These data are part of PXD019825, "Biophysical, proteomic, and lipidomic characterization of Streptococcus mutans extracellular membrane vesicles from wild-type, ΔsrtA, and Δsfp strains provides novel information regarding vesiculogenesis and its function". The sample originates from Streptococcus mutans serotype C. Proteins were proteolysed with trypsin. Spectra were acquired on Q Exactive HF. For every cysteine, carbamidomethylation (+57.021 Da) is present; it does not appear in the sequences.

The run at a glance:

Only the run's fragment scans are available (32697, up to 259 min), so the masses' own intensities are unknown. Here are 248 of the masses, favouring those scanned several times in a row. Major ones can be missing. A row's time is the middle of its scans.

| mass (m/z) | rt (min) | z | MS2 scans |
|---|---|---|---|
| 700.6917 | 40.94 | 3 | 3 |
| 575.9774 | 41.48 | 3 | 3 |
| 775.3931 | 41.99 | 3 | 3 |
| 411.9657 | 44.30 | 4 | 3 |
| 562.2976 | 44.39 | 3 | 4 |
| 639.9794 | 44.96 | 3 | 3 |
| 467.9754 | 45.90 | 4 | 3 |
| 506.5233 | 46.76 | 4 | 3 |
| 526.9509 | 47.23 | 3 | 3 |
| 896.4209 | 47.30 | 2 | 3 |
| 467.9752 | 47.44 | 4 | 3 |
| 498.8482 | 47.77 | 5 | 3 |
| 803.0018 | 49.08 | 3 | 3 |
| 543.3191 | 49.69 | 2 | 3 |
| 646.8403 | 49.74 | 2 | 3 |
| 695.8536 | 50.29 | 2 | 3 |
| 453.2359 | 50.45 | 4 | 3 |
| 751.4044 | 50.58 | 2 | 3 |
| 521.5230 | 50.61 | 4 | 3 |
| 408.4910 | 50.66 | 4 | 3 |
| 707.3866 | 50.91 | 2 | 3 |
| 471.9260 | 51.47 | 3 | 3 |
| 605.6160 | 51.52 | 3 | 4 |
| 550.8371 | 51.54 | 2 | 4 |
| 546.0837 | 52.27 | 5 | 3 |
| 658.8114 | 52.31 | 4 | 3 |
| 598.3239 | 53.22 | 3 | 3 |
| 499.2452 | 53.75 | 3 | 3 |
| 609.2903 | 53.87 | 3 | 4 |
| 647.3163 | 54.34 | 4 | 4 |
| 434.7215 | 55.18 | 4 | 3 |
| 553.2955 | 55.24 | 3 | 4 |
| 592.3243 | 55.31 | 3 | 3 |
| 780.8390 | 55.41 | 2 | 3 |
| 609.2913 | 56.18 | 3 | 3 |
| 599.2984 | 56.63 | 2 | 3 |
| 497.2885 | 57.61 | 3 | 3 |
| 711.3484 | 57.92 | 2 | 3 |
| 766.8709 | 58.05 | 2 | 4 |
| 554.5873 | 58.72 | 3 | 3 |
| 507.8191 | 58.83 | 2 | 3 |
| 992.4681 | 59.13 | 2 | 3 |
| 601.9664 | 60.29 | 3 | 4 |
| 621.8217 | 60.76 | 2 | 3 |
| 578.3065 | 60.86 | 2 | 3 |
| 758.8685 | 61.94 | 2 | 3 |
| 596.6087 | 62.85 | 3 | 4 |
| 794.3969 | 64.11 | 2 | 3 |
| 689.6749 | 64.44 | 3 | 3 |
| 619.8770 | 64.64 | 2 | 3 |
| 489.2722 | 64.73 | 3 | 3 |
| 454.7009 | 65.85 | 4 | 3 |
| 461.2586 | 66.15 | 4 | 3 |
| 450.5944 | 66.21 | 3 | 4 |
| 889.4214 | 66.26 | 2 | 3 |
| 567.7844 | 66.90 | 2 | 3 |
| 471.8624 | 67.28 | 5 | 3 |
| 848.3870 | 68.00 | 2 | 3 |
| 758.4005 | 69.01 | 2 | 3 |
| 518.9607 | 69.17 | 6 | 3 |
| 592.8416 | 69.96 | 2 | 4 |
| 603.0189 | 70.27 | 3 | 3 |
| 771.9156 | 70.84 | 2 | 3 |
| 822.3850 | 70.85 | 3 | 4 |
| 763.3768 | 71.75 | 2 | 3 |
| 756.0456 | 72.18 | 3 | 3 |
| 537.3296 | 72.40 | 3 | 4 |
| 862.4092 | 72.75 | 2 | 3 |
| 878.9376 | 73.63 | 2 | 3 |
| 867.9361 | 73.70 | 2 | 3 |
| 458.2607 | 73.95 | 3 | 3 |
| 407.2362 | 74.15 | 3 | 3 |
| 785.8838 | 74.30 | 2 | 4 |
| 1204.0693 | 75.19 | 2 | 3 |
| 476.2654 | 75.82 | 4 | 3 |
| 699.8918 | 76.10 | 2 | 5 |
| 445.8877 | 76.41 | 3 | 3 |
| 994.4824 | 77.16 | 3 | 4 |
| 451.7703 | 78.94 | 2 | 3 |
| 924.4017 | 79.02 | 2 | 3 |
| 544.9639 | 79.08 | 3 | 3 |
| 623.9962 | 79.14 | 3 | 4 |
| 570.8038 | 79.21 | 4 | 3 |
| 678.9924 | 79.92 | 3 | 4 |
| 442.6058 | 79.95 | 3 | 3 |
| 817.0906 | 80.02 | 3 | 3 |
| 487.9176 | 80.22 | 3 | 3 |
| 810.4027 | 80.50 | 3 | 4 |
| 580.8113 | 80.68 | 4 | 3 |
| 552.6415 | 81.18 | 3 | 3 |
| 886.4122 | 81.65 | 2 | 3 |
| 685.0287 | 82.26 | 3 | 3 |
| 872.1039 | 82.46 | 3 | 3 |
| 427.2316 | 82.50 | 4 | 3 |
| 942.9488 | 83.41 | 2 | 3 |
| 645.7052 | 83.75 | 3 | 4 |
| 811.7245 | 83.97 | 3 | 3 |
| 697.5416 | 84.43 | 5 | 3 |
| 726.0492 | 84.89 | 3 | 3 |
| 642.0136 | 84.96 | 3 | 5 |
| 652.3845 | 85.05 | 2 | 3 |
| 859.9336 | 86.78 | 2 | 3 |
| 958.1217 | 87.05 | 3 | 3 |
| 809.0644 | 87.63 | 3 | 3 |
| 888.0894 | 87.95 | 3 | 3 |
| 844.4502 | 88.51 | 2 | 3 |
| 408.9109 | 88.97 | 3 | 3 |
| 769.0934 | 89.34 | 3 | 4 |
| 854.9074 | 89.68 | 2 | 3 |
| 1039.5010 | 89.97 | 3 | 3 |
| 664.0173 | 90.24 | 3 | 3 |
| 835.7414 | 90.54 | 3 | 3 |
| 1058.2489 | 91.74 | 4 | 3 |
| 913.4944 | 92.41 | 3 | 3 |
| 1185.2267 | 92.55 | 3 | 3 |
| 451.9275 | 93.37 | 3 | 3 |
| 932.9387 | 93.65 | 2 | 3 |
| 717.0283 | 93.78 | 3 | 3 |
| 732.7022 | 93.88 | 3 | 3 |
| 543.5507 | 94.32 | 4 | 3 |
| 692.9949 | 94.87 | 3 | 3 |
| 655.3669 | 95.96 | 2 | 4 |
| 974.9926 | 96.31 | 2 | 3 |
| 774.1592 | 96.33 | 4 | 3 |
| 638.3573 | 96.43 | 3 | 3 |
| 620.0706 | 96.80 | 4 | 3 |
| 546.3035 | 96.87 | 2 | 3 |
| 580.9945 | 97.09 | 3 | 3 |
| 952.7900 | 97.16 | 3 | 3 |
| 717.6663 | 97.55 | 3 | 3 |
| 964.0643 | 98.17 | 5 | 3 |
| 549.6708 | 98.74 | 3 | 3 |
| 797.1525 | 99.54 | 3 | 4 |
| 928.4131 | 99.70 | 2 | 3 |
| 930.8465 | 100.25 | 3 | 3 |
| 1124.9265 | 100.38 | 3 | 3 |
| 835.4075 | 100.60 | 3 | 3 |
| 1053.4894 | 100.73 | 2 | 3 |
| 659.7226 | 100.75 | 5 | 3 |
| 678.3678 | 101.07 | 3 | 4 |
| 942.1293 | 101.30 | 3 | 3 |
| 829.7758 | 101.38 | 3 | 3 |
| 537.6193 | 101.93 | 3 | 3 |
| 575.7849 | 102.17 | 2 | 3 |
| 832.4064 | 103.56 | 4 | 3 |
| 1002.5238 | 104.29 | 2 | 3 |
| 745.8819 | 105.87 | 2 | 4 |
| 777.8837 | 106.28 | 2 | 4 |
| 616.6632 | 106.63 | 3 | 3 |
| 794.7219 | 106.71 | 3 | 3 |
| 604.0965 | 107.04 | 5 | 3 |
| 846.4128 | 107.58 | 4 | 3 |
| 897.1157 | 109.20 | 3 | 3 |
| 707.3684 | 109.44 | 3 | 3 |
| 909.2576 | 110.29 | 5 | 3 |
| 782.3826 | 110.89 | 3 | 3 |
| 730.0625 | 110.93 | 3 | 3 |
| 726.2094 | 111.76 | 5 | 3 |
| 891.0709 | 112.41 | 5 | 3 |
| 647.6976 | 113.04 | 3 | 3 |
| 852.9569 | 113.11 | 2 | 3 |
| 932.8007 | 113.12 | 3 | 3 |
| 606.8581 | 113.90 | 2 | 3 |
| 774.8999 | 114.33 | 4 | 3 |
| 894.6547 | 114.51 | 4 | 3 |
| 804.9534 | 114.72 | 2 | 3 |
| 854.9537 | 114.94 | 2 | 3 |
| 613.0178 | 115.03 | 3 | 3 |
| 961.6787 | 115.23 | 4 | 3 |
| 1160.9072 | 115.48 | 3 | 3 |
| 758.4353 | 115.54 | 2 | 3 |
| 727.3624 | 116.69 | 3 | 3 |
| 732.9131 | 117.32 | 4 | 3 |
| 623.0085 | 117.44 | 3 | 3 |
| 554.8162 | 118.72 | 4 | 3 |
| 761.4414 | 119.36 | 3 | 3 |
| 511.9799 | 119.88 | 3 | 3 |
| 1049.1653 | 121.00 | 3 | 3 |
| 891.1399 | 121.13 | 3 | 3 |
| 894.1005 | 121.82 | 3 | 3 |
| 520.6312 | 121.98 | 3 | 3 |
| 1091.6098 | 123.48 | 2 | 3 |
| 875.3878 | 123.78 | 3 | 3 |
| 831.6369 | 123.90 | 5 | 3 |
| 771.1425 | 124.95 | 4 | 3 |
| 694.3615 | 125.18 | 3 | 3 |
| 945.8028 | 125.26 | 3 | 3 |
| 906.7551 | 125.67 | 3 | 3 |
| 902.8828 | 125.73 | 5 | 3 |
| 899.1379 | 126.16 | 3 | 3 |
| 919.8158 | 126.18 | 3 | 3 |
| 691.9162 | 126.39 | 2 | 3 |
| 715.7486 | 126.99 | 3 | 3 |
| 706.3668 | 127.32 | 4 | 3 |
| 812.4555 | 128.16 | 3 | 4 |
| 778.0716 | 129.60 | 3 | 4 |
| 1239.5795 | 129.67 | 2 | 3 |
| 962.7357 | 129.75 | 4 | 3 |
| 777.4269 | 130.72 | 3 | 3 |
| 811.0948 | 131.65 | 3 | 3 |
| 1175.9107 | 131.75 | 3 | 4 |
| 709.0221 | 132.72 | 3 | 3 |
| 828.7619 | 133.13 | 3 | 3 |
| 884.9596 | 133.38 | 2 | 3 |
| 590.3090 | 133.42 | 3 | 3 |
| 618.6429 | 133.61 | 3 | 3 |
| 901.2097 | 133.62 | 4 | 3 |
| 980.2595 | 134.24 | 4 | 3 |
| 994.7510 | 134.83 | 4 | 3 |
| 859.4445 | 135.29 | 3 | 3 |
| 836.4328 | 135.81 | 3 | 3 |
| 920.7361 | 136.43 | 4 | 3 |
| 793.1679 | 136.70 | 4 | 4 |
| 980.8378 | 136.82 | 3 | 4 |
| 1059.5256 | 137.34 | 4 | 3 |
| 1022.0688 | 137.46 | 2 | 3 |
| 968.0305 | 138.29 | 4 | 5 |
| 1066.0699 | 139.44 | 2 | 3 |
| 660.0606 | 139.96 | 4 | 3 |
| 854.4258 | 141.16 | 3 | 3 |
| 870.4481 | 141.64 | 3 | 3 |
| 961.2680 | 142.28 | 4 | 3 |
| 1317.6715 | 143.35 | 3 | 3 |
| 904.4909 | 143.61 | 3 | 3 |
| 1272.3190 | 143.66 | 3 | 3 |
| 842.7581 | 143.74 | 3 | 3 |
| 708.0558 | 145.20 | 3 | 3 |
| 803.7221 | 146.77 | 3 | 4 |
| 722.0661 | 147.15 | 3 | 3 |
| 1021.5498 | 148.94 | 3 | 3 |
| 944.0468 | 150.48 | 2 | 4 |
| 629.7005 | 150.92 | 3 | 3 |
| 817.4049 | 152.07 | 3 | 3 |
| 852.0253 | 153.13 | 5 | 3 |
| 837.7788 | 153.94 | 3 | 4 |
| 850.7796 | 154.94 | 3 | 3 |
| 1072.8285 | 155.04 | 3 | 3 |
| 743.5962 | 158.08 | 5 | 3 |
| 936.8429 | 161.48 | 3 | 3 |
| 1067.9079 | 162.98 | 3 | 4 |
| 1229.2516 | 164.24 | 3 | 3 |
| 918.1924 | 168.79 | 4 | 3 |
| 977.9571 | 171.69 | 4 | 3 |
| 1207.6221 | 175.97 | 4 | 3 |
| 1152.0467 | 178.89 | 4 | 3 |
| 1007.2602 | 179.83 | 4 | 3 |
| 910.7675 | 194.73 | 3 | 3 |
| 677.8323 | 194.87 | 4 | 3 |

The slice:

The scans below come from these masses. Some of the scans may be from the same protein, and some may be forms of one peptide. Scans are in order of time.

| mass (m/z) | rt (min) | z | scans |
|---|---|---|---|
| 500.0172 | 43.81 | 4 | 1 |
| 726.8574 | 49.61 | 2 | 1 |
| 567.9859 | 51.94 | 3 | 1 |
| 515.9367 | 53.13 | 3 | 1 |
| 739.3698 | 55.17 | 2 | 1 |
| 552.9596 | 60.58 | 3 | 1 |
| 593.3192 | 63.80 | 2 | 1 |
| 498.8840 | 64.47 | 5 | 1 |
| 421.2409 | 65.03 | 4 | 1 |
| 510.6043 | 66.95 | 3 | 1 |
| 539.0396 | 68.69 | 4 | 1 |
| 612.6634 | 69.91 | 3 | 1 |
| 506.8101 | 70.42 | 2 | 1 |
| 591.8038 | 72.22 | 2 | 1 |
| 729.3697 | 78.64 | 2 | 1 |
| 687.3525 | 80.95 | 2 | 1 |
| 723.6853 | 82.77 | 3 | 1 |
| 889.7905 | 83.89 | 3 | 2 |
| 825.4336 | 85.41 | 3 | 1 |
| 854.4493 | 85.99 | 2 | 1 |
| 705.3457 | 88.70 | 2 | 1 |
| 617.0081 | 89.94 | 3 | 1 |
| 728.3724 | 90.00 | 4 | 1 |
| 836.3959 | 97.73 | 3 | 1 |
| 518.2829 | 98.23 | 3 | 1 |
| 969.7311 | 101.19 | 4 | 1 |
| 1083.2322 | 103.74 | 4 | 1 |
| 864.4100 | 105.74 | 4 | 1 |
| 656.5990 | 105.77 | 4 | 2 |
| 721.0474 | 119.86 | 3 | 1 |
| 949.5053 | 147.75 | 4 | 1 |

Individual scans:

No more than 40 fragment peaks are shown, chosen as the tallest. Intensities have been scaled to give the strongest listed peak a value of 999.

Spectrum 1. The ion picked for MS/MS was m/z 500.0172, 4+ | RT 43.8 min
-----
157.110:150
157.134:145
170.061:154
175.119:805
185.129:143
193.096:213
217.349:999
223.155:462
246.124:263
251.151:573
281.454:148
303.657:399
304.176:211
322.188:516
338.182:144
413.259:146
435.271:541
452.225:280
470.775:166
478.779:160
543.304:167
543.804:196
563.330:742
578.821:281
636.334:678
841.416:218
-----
Suggested sequence: HLALAGYDAEMGARPLRR, very strong
Protein: Class III stress response-related ATP-dependent Clp protease, ATP-binding subunit (clpC, Q8DS14)
Labelled peaks:
157.110 y1-H2O
157.134 internal LA-CO
175.119 y1
185.129 internal LA
223.155 a2
251.151 b2
304.176 b3-H2O
322.188 b3
413.259 y7++
435.271 b4
478.779 y8++
543.304 y9++
543.804 y9++ 13C
563.330 b6
578.821 y10++
636.334 y11++
841.416 b8

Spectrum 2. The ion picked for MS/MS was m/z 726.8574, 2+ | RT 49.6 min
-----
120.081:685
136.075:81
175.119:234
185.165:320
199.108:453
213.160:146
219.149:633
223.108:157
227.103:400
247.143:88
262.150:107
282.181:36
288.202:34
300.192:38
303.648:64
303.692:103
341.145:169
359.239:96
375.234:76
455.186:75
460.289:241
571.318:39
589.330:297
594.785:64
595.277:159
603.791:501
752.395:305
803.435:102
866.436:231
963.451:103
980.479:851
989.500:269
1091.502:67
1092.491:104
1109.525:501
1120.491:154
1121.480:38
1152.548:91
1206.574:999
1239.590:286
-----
Suggested sequence: FVPENNYETAIR, very strong
Protein: Glycosyltransferase family 1 protein (IGS65_004000, A0AAX1K579)
Labelled peaks:
120.081 F immonium
136.075 Y immonium
175.119 y1
199.108 internal PE-CO
219.149 a2
227.103 internal PE
247.143 b2
288.202 y2
341.145 internal PEN
359.239 y3
455.186 internal PENN
460.289 y4
571.318 y5-H2O
589.330 y5
594.785 y10-H2O++
595.277 y10-NH3++
603.791 y10++
752.395 y6
866.436 y7
963.451 y8-NH3
980.479 y8
1091.502 y9-H2O
1092.491 y9-NH3
1109.525 y9
1206.574 y10

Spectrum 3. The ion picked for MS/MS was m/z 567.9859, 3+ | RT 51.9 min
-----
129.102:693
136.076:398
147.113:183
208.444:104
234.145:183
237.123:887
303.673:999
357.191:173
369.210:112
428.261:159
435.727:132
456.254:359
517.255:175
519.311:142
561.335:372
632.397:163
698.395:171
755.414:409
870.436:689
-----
Suggested sequence: RAEVKEEDILATLSK, strong
Protein: Class III stress response-related ATP-dependent Clp protease, ATP-binding subunit (clpC, Q8DS14)
Labelled peaks:
129.102 y1-H2O
147.113 y1
234.145 y2
357.191 b3
428.261 a4
456.254 b4
519.311 y5
632.397 y6

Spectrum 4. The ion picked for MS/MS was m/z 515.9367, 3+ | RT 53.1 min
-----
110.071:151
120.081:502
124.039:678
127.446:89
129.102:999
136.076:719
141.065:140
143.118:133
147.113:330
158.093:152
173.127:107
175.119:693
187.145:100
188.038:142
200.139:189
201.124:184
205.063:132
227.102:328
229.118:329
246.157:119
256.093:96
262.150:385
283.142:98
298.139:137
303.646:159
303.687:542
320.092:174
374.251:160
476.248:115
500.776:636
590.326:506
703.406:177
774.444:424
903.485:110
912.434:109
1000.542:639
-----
Suggested sequence: GM[+15.9949]DIIPEAITDAKR, very strong
Protein: Uncharacterized RNA methyltransferase SMU_1779c (SMU_1779c, Q8DSK3)
Labelled peaks:
141.065 b2-CH4SO
158.093 y1-NH3
175.119 y1
205.063 b2
256.093 b3-CH4SO
298.139 internal PEA
320.092 b3
374.251 y3
500.776 y9++
590.326 y5
703.406 y6
774.444 y7
903.485 y8
1000.542 y9

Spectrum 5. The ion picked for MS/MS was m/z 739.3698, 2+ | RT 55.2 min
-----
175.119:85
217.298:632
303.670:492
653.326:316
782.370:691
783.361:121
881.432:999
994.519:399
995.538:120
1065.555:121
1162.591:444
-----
Suggested sequence: SGNGPALVEVESYR, very strong
Protein: Thiamine pyrophosphate-dependent dehydrogenase E1 component subunit alpha (IGS65_008290, A0AAX1K1M4)
Labelled peaks:
175.119 y1
653.326 y5
782.370 y6
881.432 y7
994.519 y8
1065.555 y9
1162.591 y10

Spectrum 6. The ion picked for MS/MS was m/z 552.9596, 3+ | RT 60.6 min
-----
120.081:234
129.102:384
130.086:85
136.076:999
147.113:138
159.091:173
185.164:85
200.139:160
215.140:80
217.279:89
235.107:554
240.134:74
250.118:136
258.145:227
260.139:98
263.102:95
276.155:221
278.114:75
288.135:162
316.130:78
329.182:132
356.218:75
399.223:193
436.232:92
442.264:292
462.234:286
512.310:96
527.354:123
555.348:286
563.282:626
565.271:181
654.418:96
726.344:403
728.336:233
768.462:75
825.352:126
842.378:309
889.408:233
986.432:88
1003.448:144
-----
Suggested sequence: AKEIIVNYYTWEK, very strong
Protein: Glycosyltransferase family 1 protein (IGS65_004000, A0AAX1K579)
Labelled peaks:
129.102 y1-H2O
130.086 y1-NH3
136.076 Y immonium
147.113 y1
159.091 W immonium
200.139 b2
250.118 internal NY-CO
258.145 y2-H2O
260.139 internal TW-CO
276.155 y2
278.114 internal NY
288.135 internal TW
316.130 internal WE
329.182 b3
356.218 internal EII
442.264 b4
462.234 y3
527.354 a5
555.348 b5
563.282 y4
654.418 b6
726.344 y5
768.462 b7
889.408 y6
986.432 y7-NH3
1003.448 y7
Probably co-isolated: DFNYENFR, 2+, precursor 552.74. Ions: b2 263.102, y3 436.232, y4 565.271, y5 728.336, y6 842.378

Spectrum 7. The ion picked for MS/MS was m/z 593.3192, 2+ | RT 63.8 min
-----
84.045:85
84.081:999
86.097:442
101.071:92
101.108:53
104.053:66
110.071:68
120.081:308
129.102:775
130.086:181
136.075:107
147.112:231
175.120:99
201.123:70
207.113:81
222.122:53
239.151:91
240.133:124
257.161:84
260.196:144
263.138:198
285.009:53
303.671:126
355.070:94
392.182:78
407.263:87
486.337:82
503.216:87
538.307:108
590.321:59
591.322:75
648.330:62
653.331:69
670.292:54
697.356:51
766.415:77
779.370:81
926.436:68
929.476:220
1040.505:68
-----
Suggested sequence: KQYLDMFLK, very strong
Protein: Thiamine pyrophosphate-dependent dehydrogenase E1 component subunit alpha (IGS65_008290, A0AAX1K1M4)
Labelled peaks:
84.045 Q-NH3 immonium
84.081 K-NH3 immonium
86.097 L/I immonium
101.071 Q immonium
101.108 a1
104.053 M immonium
120.081 F immonium
129.102 y1-H2O
130.086 y1-NH3
136.075 Y immonium
147.112 y1
239.151 b2-H2O
240.133 b2-NH3
257.161 b2
260.196 y2
392.182 internal YLD
407.263 y3
538.307 y4
648.330 b5
653.331 y5
766.415 y6
779.370 b6
926.436 b7
929.476 y7
1040.505 y8-NH3

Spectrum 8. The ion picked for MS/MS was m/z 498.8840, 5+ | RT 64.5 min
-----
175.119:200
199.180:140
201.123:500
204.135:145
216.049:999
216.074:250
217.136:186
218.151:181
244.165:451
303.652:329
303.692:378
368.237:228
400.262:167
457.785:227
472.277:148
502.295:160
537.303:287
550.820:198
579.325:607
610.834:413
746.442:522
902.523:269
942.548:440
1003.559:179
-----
Suggested sequence: VGKRPIGSFMFLGPTGVGKTELAK, strong
Protein: Class III stress response-related ATP-dependent Clp protease, ATP-binding subunit (clpC, Q8DS14)
Labelled peaks:
201.123 y2-NH3
218.151 y2
472.277 internal KTEL
502.295 y10++
537.303 b10++
550.820 y11++
579.325 y12++
610.834 b11++
746.442 y7
902.523 y9
942.548 b9
1003.559 y10

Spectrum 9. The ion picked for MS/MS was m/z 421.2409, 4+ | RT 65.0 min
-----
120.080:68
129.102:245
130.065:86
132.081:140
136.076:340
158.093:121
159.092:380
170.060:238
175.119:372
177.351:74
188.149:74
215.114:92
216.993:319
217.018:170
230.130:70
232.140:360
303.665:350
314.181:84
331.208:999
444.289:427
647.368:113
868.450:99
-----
Suggested sequence: WAIKDKGYYLIVGR, strong
Protein: Glycosyltransferase family 1 protein (IGS65_004000, A0AAX1K579)
Labelled peaks:
136.076 Y immonium
158.093 y1-NH3
159.092 W immonium
175.119 y1
215.114 y2-NH3
230.130 a2
232.140 y2
314.181 y3-NH3
331.208 y3
444.289 y4
647.368 y11-H2O++

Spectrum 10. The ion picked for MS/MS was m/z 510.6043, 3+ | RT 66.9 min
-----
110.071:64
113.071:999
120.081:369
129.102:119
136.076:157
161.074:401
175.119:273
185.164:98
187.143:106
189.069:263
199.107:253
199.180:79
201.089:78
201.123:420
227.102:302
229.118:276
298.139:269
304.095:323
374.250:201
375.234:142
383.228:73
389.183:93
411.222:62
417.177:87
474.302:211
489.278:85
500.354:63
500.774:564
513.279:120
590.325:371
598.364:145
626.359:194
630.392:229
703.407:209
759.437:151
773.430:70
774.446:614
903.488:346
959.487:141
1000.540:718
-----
Relative to scan 4, the neutral mass is about 16.00 Da lighter. Shared peaks include scan 4's y1, y3, y5, y6, y7, y8, y9 and y9++. Shifted by that mass: scan 4's b2 to 189.069, b3 to 304.095.
Suggested sequence: GMDIIPEAITDAKR, very strong
Protein: Uncharacterized RNA methyltransferase SMU_1779c (SMU_1779c, Q8DSK3)
Labelled peaks:
161.074 a2
175.119 y1
189.069 b2
199.107 internal PE-CO
201.123 internal DI-CO
227.102 internal PE
229.118 internal DI
298.139 internal PEA
304.095 b3
374.250 y3
389.183 a4
411.222 internal IPEA
417.177 b4
489.278 y4
500.774 y9++
590.325 y5
703.407 y6
774.446 y7
903.488 y8
1000.540 y9
Probably co-isolated: ERVQIFEGVVISR, 3+, precursor 511.29. Ions: y3 375.234, y4 474.302, b4 513.279, b5 626.359, y6 630.392, y7 759.437, b6 773.430, b8 959.487

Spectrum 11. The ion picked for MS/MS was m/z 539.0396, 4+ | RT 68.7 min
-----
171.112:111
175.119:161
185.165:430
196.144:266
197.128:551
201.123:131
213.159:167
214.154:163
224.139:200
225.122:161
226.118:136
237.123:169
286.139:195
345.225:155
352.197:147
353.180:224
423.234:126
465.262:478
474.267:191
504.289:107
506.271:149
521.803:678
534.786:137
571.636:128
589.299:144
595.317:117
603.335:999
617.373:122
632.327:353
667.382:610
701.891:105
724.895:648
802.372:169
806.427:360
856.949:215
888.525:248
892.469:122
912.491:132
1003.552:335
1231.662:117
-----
Suggested sequence: VDFSNTIIIM[+15.9949]TSNLGATALR, weak
Protein: Class III stress response-related ATP-dependent Clp protease, ATP-binding subunit (clpC, Q8DS14), if the peptide is right
Labelled peaks:
175.119 y1
534.786 precursor-NH3++++
1003.552 b9
Probably co-isolated: LVAVDIDGTLLNSKR, 3+, precursor 538.65. Ions: b2 213.159, y4 504.289, y5 617.373, y8 888.525, y11 1231.662

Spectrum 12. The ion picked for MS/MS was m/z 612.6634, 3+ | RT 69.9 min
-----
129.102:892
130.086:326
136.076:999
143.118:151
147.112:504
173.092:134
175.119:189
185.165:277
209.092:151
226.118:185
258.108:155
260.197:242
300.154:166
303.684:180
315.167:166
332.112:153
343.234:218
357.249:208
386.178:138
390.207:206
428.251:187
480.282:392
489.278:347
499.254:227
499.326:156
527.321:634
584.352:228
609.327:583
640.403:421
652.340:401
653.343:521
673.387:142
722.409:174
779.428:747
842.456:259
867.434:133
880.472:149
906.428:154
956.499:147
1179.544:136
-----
Suggested sequence: KADLVISDNTGIEGYIK, very strong
Protein: Glycosyltransferase family 1 protein (IGS65_004000, A0AAX1K579)
Labelled peaks:
129.102 y1-H2O
130.086 y1-NH3
136.076 Y immonium
147.112 y1
260.197 y2
300.154 internal ADL
315.167 b3
428.251 b4
480.282 y4
499.326 a5
527.321 b5
609.327 y5
640.403 b6
722.409 y6
779.428 y7
842.456 b8
880.472 y8
956.499 b9
1179.544 y11-NH3
Probably co-isolated: TDDYENLDDVYVNTR, 3+, precursor 611.27. Ions: y1 175.119, b3 332.112, y3 390.207, y4 489.278, y5 652.340

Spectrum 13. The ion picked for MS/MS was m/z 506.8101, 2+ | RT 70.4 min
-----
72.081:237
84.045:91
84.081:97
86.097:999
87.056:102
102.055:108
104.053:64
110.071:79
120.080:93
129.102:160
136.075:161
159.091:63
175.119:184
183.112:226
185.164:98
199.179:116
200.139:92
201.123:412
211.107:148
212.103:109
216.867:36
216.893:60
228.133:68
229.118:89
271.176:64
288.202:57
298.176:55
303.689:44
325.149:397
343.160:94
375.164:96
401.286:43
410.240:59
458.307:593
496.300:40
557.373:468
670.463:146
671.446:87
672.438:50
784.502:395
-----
Suggested sequence: EVNLVGIIR, very strong
Protein: Uncharacterized RNA methyltransferase SMU_1779c (SMU_1779c, Q8DSK3)
Labelled peaks:
72.081 V immonium
84.045 E-H2O immonium
86.097 L/I immonium
87.056 N immonium
102.055 a1
175.119 y1
200.139 internal NL-CO
201.123 a2
211.107 b2-H2O
228.133 internal NL
229.118 b2
271.176 y2-NH3
288.202 y2
325.149 b3-H2O
343.160 b3
401.286 y3
458.307 y4
557.373 y5
670.463 y6
784.502 y7

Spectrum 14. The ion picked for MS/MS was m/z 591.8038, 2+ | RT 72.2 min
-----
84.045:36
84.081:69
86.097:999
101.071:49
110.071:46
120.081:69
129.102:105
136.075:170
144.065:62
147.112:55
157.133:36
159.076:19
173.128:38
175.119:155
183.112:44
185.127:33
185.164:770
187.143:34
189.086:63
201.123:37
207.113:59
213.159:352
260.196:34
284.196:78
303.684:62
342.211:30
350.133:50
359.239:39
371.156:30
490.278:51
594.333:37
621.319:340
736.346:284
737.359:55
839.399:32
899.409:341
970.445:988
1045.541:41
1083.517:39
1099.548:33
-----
Suggested sequence: VIAYDMMAIR, very strong
Protein: Glycosyltransferase family 1 protein (IGS65_004000, A0AAX1K579)
Labelled peaks:
86.097 L/I immonium
136.075 Y immonium
157.133 internal IA-CO
175.119 y1
185.127 internal IA
185.164 a2
213.159 b2
284.196 b3
342.211 y3-NH3
350.133 internal AYD
359.239 y3
490.278 y4
621.319 y5
736.346 y6
899.409 y7
970.445 y8

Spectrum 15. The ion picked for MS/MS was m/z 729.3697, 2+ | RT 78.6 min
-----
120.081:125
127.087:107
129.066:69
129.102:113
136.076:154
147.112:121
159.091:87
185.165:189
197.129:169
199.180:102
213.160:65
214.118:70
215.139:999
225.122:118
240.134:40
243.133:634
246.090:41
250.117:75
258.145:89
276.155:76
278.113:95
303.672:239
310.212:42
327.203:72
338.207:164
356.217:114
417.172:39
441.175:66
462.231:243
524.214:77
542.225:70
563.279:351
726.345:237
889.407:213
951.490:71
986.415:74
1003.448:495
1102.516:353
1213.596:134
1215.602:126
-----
Against scan 6, the neutral mass is about 199.13 Da lighter. Shared peaks include that scan's y1, y2, y3, y4, y5, y6 and y7. Shifted by that mass: scan 6's b4 to 243.133 (b2 here), b5 to 356.217 (b3 here).
Suggested sequence: EIIVNYYTWEK, very strong
Protein: Glycosyltransferase family 1 protein (IGS65_004000, A0AAX1K579)
Labelled peaks:
129.102 y1-H2O
136.076 Y immonium
147.112 y1
159.091 W immonium
185.165 internal IV-CO
213.160 internal IV
214.118 internal VN
215.139 a2
225.122 b2-H2O
243.133 b2
250.117 internal NY-CO
258.145 y2-H2O
276.155 y2
278.113 internal NY
327.203 internal IVN
338.207 b3-H2O
356.217 b3
417.172 internal TWE
441.175 internal NYY
462.231 y3
542.225 internal NYYT
563.279 y4
726.345 y5
889.407 y6
986.415 y7-NH3
1003.448 y7
1102.516 y8
1215.602 y9

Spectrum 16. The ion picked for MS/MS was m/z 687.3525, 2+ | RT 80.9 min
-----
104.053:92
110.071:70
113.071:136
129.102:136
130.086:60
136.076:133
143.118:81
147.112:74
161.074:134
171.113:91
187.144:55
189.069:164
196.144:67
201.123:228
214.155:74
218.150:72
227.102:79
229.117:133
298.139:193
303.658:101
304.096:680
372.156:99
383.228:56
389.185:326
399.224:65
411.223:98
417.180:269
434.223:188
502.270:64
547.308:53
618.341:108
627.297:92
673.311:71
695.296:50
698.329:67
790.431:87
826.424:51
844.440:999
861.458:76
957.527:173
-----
Relative to scan 10, this peptide measures about 156.10 Da lighter. Shared peaks include that scan's b2, b3 and b4. Shifted by that mass: that scan's y3 to 218.150 (y2 here), y5 to 434.223 (y4 here), y6 to 547.308 (y5 here), y7 to 618.341 (y6 here), y9 to 844.440 (y8 here).
Suggested sequence: GMDIIPEAITDAK, very strong
Protein: Uncharacterized RNA methyltransferase SMU_1779c (SMU_1779c, Q8DSK3)
Labelled peaks:
104.053 M immonium
129.102 y1-H2O
130.086 y1-NH3
147.112 y1
161.074 a2
189.069 b2
201.123 y2-NH3
218.150 y2
227.102 internal PE
229.117 internal DI
298.139 internal PEA
304.096 b3
389.185 a4
411.223 internal IPEA
417.180 b4
434.223 y4
547.308 y5
618.341 y6
627.297 internal PEAITD
826.424 y8-H2O
844.440 y8
957.527 y9

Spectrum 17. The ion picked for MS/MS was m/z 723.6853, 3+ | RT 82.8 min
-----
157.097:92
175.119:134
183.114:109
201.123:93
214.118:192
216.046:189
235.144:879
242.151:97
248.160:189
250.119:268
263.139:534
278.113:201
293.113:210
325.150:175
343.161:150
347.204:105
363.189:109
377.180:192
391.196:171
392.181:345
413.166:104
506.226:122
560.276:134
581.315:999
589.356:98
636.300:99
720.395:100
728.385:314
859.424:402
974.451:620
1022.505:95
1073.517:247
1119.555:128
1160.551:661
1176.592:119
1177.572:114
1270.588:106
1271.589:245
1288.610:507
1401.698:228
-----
Suggested sequence: VYEVNYIQSVDMFPHTAR, very strong
Protein: Uncharacterized RNA methyltransferase SMU_1779c (SMU_1779c, Q8DSK3)
Labelled peaks:
175.119 y1
214.118 internal VN
235.144 a2
242.151 internal IQ
250.119 internal NY-CO
263.139 b2
278.113 internal NY
293.113 internal YE
325.150 internal EVN-H2O
343.161 internal EVN
347.204 y3
377.180 internal VNY
391.196 internal NYI
392.181 b3
506.226 internal YEVN
581.315 y5
636.300 y11-NH3++
728.385 y6
859.424 y7
974.451 y8
1073.517 y9
1160.551 y10
1270.588 y11-H2O
1271.589 y11-NH3
1288.610 y11
1401.698 y12

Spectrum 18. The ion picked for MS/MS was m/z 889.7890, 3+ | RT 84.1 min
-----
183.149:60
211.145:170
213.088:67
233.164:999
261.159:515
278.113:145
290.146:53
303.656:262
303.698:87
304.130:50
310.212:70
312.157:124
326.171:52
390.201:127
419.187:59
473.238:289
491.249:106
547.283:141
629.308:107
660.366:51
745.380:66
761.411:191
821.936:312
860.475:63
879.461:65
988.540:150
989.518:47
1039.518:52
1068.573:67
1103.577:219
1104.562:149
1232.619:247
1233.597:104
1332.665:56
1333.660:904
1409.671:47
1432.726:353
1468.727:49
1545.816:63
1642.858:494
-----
Suggested sequence: no reliable match

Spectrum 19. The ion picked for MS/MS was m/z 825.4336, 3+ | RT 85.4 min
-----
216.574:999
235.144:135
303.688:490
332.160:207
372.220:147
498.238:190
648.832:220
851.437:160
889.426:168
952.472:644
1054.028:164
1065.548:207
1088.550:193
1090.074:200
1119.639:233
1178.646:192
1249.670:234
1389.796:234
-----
Suggested sequence: KAPAYLTDLDHALITNDYQLAK, strong
Protein: Class III stress response-related ATP-dependent Clp protease, ATP-binding subunit (clpC, Q8DS14)
Labelled peaks:
332.160 internal PAY
648.832 b12++
851.437 y7
952.472 y8
1054.028 y18++
1065.548 y9
1088.550 b10
1178.646 y10
1249.670 y11

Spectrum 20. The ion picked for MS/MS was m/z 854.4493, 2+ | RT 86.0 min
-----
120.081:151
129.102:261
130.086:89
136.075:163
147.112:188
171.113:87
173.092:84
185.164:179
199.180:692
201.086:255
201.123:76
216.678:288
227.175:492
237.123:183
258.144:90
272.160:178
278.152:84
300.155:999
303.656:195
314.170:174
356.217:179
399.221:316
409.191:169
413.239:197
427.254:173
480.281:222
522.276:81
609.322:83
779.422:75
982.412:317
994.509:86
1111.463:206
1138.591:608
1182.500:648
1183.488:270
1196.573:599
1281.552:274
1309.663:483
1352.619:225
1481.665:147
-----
Against scan 12, the neutral mass is about 128.08 Da lighter. The peaks in common include that scan's y1, y4, y5 and y7.
Suggested sequence: ADLVISDNTGIEGYIK, strong
Protein: Glycosyltransferase family 1 protein (IGS65_004000, A0AAX1K579)
Labelled peaks:
129.102 y1-H2O
130.086 y1-NH3
136.075 Y immonium
147.112 y1
272.160 a3
300.155 b3
399.221 b4
480.281 y4
609.322 y5
779.422 y7
994.509 y9
1196.573 y11
1309.663 y12
Probably co-isolated: LIEAVAETDEDLMMK, 2+, precursor 854.41. Ions: b2 227.175, y2 278.152, b3 356.217, y3 409.191, b4 427.254, y4 522.276, y8 982.412, y9 1111.463, y10 1182.500

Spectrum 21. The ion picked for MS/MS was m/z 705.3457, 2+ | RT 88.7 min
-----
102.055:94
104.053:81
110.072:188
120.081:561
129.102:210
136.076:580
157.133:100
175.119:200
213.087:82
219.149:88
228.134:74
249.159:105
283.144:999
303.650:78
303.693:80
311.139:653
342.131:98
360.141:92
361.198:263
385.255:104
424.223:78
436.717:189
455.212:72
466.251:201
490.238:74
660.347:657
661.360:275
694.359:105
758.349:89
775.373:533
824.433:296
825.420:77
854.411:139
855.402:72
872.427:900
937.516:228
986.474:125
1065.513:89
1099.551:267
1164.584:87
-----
Suggested sequence: FYINPDGLEWR, very strong
Protein: Glycosyltransferase family 1 protein (IGS65_004000, A0AAX1K579)
Labelled peaks:
102.055 E immonium
120.081 F immonium
136.076 Y immonium
175.119 y1
213.087 internal PD
228.134 internal IN
283.144 a2
311.139 b2
361.198 y2
424.223 b3
436.717 y7++
490.238 y3
660.347 y5
758.349 y6-NH3
775.373 y6
854.411 y7-H2O
855.402 y7-NH3
872.427 y7
986.474 y8
1099.551 y9

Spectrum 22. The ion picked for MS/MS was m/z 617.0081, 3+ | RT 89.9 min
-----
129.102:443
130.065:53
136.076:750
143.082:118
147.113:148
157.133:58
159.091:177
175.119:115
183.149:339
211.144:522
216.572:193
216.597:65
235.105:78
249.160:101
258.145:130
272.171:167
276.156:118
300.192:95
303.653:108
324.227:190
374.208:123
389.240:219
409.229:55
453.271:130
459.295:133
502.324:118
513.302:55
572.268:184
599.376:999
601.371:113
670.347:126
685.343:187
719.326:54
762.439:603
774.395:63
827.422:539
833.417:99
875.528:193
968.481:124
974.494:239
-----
Suggested sequence: AAIKEAQDFLYPLIEK, very strong
Protein: L-ribulose-5-phosphate 3-epimerase (rmpE, Q93DA7)
Labelled peaks:
129.102 y1-H2O
136.076 Y immonium
143.082 b2
147.113 y1
183.149 internal PL-CO
211.144 internal PL
258.145 y2-H2O
276.156 y2
300.192 y5++
324.227 internal PLI
374.208 internal LYP
389.240 y3
453.271 internal PLIE
502.324 y4
513.302 b5
599.376 y5
762.439 y6
827.422 b8
875.528 y7
974.494 b9

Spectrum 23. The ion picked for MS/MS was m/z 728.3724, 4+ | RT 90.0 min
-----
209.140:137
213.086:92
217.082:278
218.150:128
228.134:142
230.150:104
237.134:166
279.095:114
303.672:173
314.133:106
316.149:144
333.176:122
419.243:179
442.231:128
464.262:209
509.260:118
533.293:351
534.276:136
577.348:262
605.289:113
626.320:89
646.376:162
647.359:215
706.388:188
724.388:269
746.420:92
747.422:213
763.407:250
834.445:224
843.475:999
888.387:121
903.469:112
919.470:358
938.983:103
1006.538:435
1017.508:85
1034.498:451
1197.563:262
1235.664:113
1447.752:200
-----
Suggested sequence: HVLNLEGANSAELDPDTKYPVIDIMR, very strong
Protein: CTP synthase (pyrG, Q8DWG1)
Labelled peaks:
209.140 a2
213.086 internal DP
217.082 internal DT
228.134 internal LN
230.150 internal TK
237.134 b2
314.133 internal PDT
419.243 y3
442.231 internal PDTK
464.262 b4
509.260 b10-H2O++
534.276 y4
577.348 b5
605.289 internal PDTKY
647.359 y5
706.388 b6
724.388 y12++
746.420 y6
763.407 b7
834.445 b8
843.475 y7
1006.538 y8
1017.508 b10-H2O
1034.498 b19++
1235.664 y10
1447.752 y12

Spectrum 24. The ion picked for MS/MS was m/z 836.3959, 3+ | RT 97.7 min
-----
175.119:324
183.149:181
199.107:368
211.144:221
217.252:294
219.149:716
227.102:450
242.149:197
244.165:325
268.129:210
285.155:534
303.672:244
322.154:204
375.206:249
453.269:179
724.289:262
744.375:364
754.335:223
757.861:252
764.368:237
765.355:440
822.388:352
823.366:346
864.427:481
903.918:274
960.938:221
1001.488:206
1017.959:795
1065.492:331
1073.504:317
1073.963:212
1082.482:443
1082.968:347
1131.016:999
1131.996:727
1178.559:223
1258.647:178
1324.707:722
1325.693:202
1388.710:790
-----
Suggested sequence: FVPENNYETAIREFMTSSSER, strong
Protein: Glycosyltransferase family 1 protein (IGS65_004000, A0AAX1K579)
Labelled peaks:
175.119 y1
219.149 a2
757.861 y13++
822.388 y14++
903.918 y15++
960.938 y16++
1017.959 y17++
1073.963 y18-NH3++
1082.482 y18++
1131.016 y19++

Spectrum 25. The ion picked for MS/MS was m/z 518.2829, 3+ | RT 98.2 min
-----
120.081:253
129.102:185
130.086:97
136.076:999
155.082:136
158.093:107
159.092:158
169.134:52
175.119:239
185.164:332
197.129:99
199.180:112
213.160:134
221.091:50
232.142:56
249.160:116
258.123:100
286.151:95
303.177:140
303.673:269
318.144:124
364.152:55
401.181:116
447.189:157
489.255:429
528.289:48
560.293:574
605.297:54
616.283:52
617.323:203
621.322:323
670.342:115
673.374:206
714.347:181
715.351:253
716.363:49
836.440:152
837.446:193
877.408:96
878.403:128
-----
Suggested sequence: unassigned

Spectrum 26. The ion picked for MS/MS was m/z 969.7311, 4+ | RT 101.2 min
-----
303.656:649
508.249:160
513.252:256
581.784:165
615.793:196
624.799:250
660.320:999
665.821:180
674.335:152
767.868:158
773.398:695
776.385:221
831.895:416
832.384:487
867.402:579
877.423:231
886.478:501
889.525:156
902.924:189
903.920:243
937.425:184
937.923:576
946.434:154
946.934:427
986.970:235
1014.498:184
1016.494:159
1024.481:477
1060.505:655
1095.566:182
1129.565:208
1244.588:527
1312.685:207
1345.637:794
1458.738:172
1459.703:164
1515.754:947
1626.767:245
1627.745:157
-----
Suggested sequence: RGFVQGMTHFSVGEEAASVGAIQGLTDQDIIFSNHR picked at isotope +1, very strong
Protein: Thiamine pyrophosphate-dependent dehydrogenase E1 component subunit alpha (IGS65_008290, A0AAX1K1M4)
Labelled peaks:
513.252 y4
615.793 b11-H2O++
624.799 b11++
660.320 y5
665.821 b12-NH3++
674.335 b12++
773.398 y6
776.385 b7
831.895 b15++
867.402 b16++
877.423 b8
886.478 y7
902.924 b17++
937.425 b18-H2O++
937.923 b18-NH3++
946.434 b18++
946.934 b18++ 13C
986.970 b19-H2O++
1014.498 b9
1024.481 b20++
1129.565 y9
1244.588 y10
1345.637 y11
1458.738 y12
1515.754 y13
1626.767 y14-NH3

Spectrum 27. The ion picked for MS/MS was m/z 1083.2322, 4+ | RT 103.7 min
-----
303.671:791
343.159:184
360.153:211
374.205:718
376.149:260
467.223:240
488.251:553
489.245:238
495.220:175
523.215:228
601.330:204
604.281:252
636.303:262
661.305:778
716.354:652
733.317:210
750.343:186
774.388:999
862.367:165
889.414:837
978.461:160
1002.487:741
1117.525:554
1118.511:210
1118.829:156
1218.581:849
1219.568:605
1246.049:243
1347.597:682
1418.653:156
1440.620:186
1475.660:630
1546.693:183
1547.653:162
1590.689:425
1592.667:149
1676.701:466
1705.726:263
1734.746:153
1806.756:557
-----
Suggested sequence: FDPYINIDPGTMSPYQHGEVYVTDDGAETDLDLGHYER, very strong
Protein: CTP synthase (pyrG, Q8DWG1)
Labelled peaks:
343.159 internal NID
360.153 b3
374.205 internal PYI
376.149 internal DPY
467.223 y3
488.251 internal PYIN
495.220 a4
523.215 b4
601.330 internal PYINI
604.281 y4
636.303 b5
661.305 y5
716.354 internal PYINID
733.317 b6-NH3
750.343 b6
774.388 y6
889.414 y7
978.461 b8
1002.487 y8
1117.525 y9
1218.581 y10
1246.049 y22++
1347.597 y11
1418.653 y12
1475.660 y13
1547.653 b28-H2O++
1590.689 y14
1705.726 y15
1806.756 y16

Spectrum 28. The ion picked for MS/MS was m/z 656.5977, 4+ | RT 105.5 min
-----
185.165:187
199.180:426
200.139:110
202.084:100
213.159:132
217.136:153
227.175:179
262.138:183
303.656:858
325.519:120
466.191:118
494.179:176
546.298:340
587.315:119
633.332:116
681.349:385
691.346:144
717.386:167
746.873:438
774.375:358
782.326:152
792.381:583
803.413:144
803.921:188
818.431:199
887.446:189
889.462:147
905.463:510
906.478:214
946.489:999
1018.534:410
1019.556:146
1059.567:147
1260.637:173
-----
Suggested sequence: KVDFSNTIIIMTSNLGATALRDDK, very strong
Protein: Class III stress response-related ATP-dependent Clp protease, ATP-binding subunit (clpC, Q8DS14)
Labelled peaks:
199.180 internal II-CO
227.175 internal II
262.138 y2
587.315 y11++
681.349 y13++
691.346 b6
717.386 y6
746.873 y14++
774.375 b7-H2O
792.381 b7
803.413 y15++
803.921 y15++ 13C
818.431 y7
887.446 b8-H2O
889.462 y8
905.463 b8
946.489 y9
1018.534 b9
1059.567 y10
1260.637 y12

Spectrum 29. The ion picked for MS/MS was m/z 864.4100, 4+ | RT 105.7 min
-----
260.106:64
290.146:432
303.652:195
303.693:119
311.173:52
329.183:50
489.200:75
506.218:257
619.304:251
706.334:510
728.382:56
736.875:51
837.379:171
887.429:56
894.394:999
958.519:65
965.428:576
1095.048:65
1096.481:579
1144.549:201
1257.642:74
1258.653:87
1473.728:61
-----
Suggested sequence: no reliable match
Part of the spectrum fits: IKTENPGFDAALNTVQSSQADAVMAGMSITDDR, 4+, precursor 864.16. Ions: y2 290.146, y4 506.218, y5 619.304, y6 706.334, y7 837.379, y8 894.394, y10 1096.481, b12 1257.642

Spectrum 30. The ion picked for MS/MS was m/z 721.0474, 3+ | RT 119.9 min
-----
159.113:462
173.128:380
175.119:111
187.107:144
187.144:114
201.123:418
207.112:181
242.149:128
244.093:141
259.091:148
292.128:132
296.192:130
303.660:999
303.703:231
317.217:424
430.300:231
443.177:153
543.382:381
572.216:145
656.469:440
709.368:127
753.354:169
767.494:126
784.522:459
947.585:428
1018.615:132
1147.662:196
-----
Suggested sequence: VTIEEPSEEEAYQILLGLK, very strong
Protein: Class III stress response-related ATP-dependent Clp protease, ATP-binding subunit (clpC, Q8DS14)
Labelled peaks:
159.113 y3++
173.128 a2
201.123 b2
242.149 internal QI
259.091 internal EE
292.128 internal YQ
296.192 b3-H2O
317.217 y3
430.300 y4
443.177 internal EEPS
543.382 y5
572.216 internal PSEEE
656.469 y6
767.494 y7-NH3
784.522 y7
947.585 y8
1018.615 y9
1147.662 y10

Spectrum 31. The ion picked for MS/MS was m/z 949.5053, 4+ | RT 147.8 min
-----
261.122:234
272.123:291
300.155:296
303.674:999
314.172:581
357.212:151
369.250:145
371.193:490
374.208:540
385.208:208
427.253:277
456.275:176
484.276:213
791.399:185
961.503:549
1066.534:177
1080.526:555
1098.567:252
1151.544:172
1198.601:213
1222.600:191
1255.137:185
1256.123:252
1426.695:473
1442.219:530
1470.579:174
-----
Suggested sequence: unknown

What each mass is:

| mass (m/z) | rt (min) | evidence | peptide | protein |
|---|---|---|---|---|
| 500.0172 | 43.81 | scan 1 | HLALAGYDAEMGARPLRR | clpC |
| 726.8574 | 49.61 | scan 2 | FVPENNYETAIR | Glycosyltransferase family 1 protein (A0AAX1K579) |
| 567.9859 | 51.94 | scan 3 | RAEVKEEDILATLSK | clpC |
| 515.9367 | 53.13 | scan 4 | GM[+15.9949]DIIPEAITDAKR | SMU_1779c |
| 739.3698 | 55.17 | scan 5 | SGNGPALVEVESYR | Thiamine pyrophosphate-dependent dehydrogenase E1 component subunit alpha (A0AAX1K1M4) |
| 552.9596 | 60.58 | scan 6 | AKEIIVNYYTWEK | Glycosyltransferase family 1 protein (A0AAX1K579) |
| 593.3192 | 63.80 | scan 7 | KQYLDMFLK | Thiamine pyrophosphate-dependent dehydrogenase E1 component subunit alpha (A0AAX1K1M4) |
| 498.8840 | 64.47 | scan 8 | VGKRPIGSFMFLGPTGVGKTELAK | clpC |
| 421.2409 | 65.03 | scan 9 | WAIKDKGYYLIVGR | Glycosyltransferase family 1 protein (A0AAX1K579) |
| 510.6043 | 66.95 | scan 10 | GMDIIPEAITDAKR | SMU_1779c |
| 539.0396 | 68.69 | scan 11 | VDFSNTIIIM[+15.9949]TSNLGATALR (uncertain) | clpC, if the peptide is right |
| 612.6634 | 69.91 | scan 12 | KADLVISDNTGIEGYIK | Glycosyltransferase family 1 protein (A0AAX1K579) |
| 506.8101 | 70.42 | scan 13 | EVNLVGIIR | SMU_1779c |
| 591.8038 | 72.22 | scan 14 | VIAYDMMAIR | Glycosyltransferase family 1 protein (A0AAX1K579) |
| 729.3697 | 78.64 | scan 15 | EIIVNYYTWEK | Glycosyltransferase family 1 protein (A0AAX1K579) |
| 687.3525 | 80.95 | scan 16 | GMDIIPEAITDAK | SMU_1779c |
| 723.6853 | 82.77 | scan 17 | VYEVNYIQSVDMFPHTAR | SMU_1779c |
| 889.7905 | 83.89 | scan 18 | not assigned | - |
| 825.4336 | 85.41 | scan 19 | KAPAYLTDLDHALITNDYQLAK | clpC |
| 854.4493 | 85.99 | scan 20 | ADLVISDNTGIEGYIK | Glycosyltransferase family 1 protein (A0AAX1K579) |
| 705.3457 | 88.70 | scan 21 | FYINPDGLEWR | Glycosyltransferase family 1 protein (A0AAX1K579) |
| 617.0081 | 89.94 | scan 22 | AAIKEAQDFLYPLIEK | rmpE |
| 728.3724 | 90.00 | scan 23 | HVLNLEGANSAELDPDTKYPVIDIMR | pyrG |
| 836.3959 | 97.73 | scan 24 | FVPENNYETAIREFMTSSSER | Glycosyltransferase family 1 protein (A0AAX1K579) |
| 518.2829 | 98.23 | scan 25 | not assigned | - |
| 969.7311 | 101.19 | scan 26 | RGFVQGMTHFSVGEEAASVGAIQGLTDQDIIFSNHR picked at isotope +1 | Thiamine pyrophosphate-dependent dehydrogenase E1 component subunit alpha (A0AAX1K1M4) |
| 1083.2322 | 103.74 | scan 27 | FDPYINIDPGTMSPYQHGEVYVTDDGAETDLDLGHYER | pyrG |
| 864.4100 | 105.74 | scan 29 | not assigned | - |
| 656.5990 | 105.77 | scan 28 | KVDFSNTIIIMTSNLGATALRDDK | clpC |
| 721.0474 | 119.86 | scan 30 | VTIEEPSEEEAYQILLGLK | clpC |
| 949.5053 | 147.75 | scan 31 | not assigned | - |

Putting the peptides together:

- Scans 1, 3, 8, 19, 28 and 30: 6 peptides of Class III stress response-related ATP-dependent Clp protease, ATP-binding subunit (clpC, Q8DS14). These scans cover residues 368-386, 440-461, 475-489, 540-563, 653-676 and 757-774 of its 813 residues. Scan 11 may belong here too.
- Scans 2, 6, 9, 12, 14, 15, 20, 21 and 24: 9 peptides of Glycosyltransferase family 1 protein (IGS65_004000, A0AAX1K579). These scans cover residues 71-80, 121-131, 153-169, 205-239 and 359-371 of its 384 residues.
- Scans 4, 10, 13, 16 and 17: 4 peptides of Uncharacterized RNA methyltransferase SMU_1779c (SMU_1779c, Q8DSK3). These scans cover residues 220-228, 332-345 and 424-441 of its 459 residues.
- Scans 5, 7 and 26: 3 peptides of Thiamine pyrophosphate-dependent dehydrogenase E1 component subunit alpha (IGS65_008290, A0AAX1K1M4). These scans cover residues 16-24, 41-76 and 237-250 of its 331 residues.
- Scans 23 and 27: 2 peptides of CTP synthase (pyrG, Q8DWG1). These scans cover residues 40-77 and 394-419 of its 536 residues.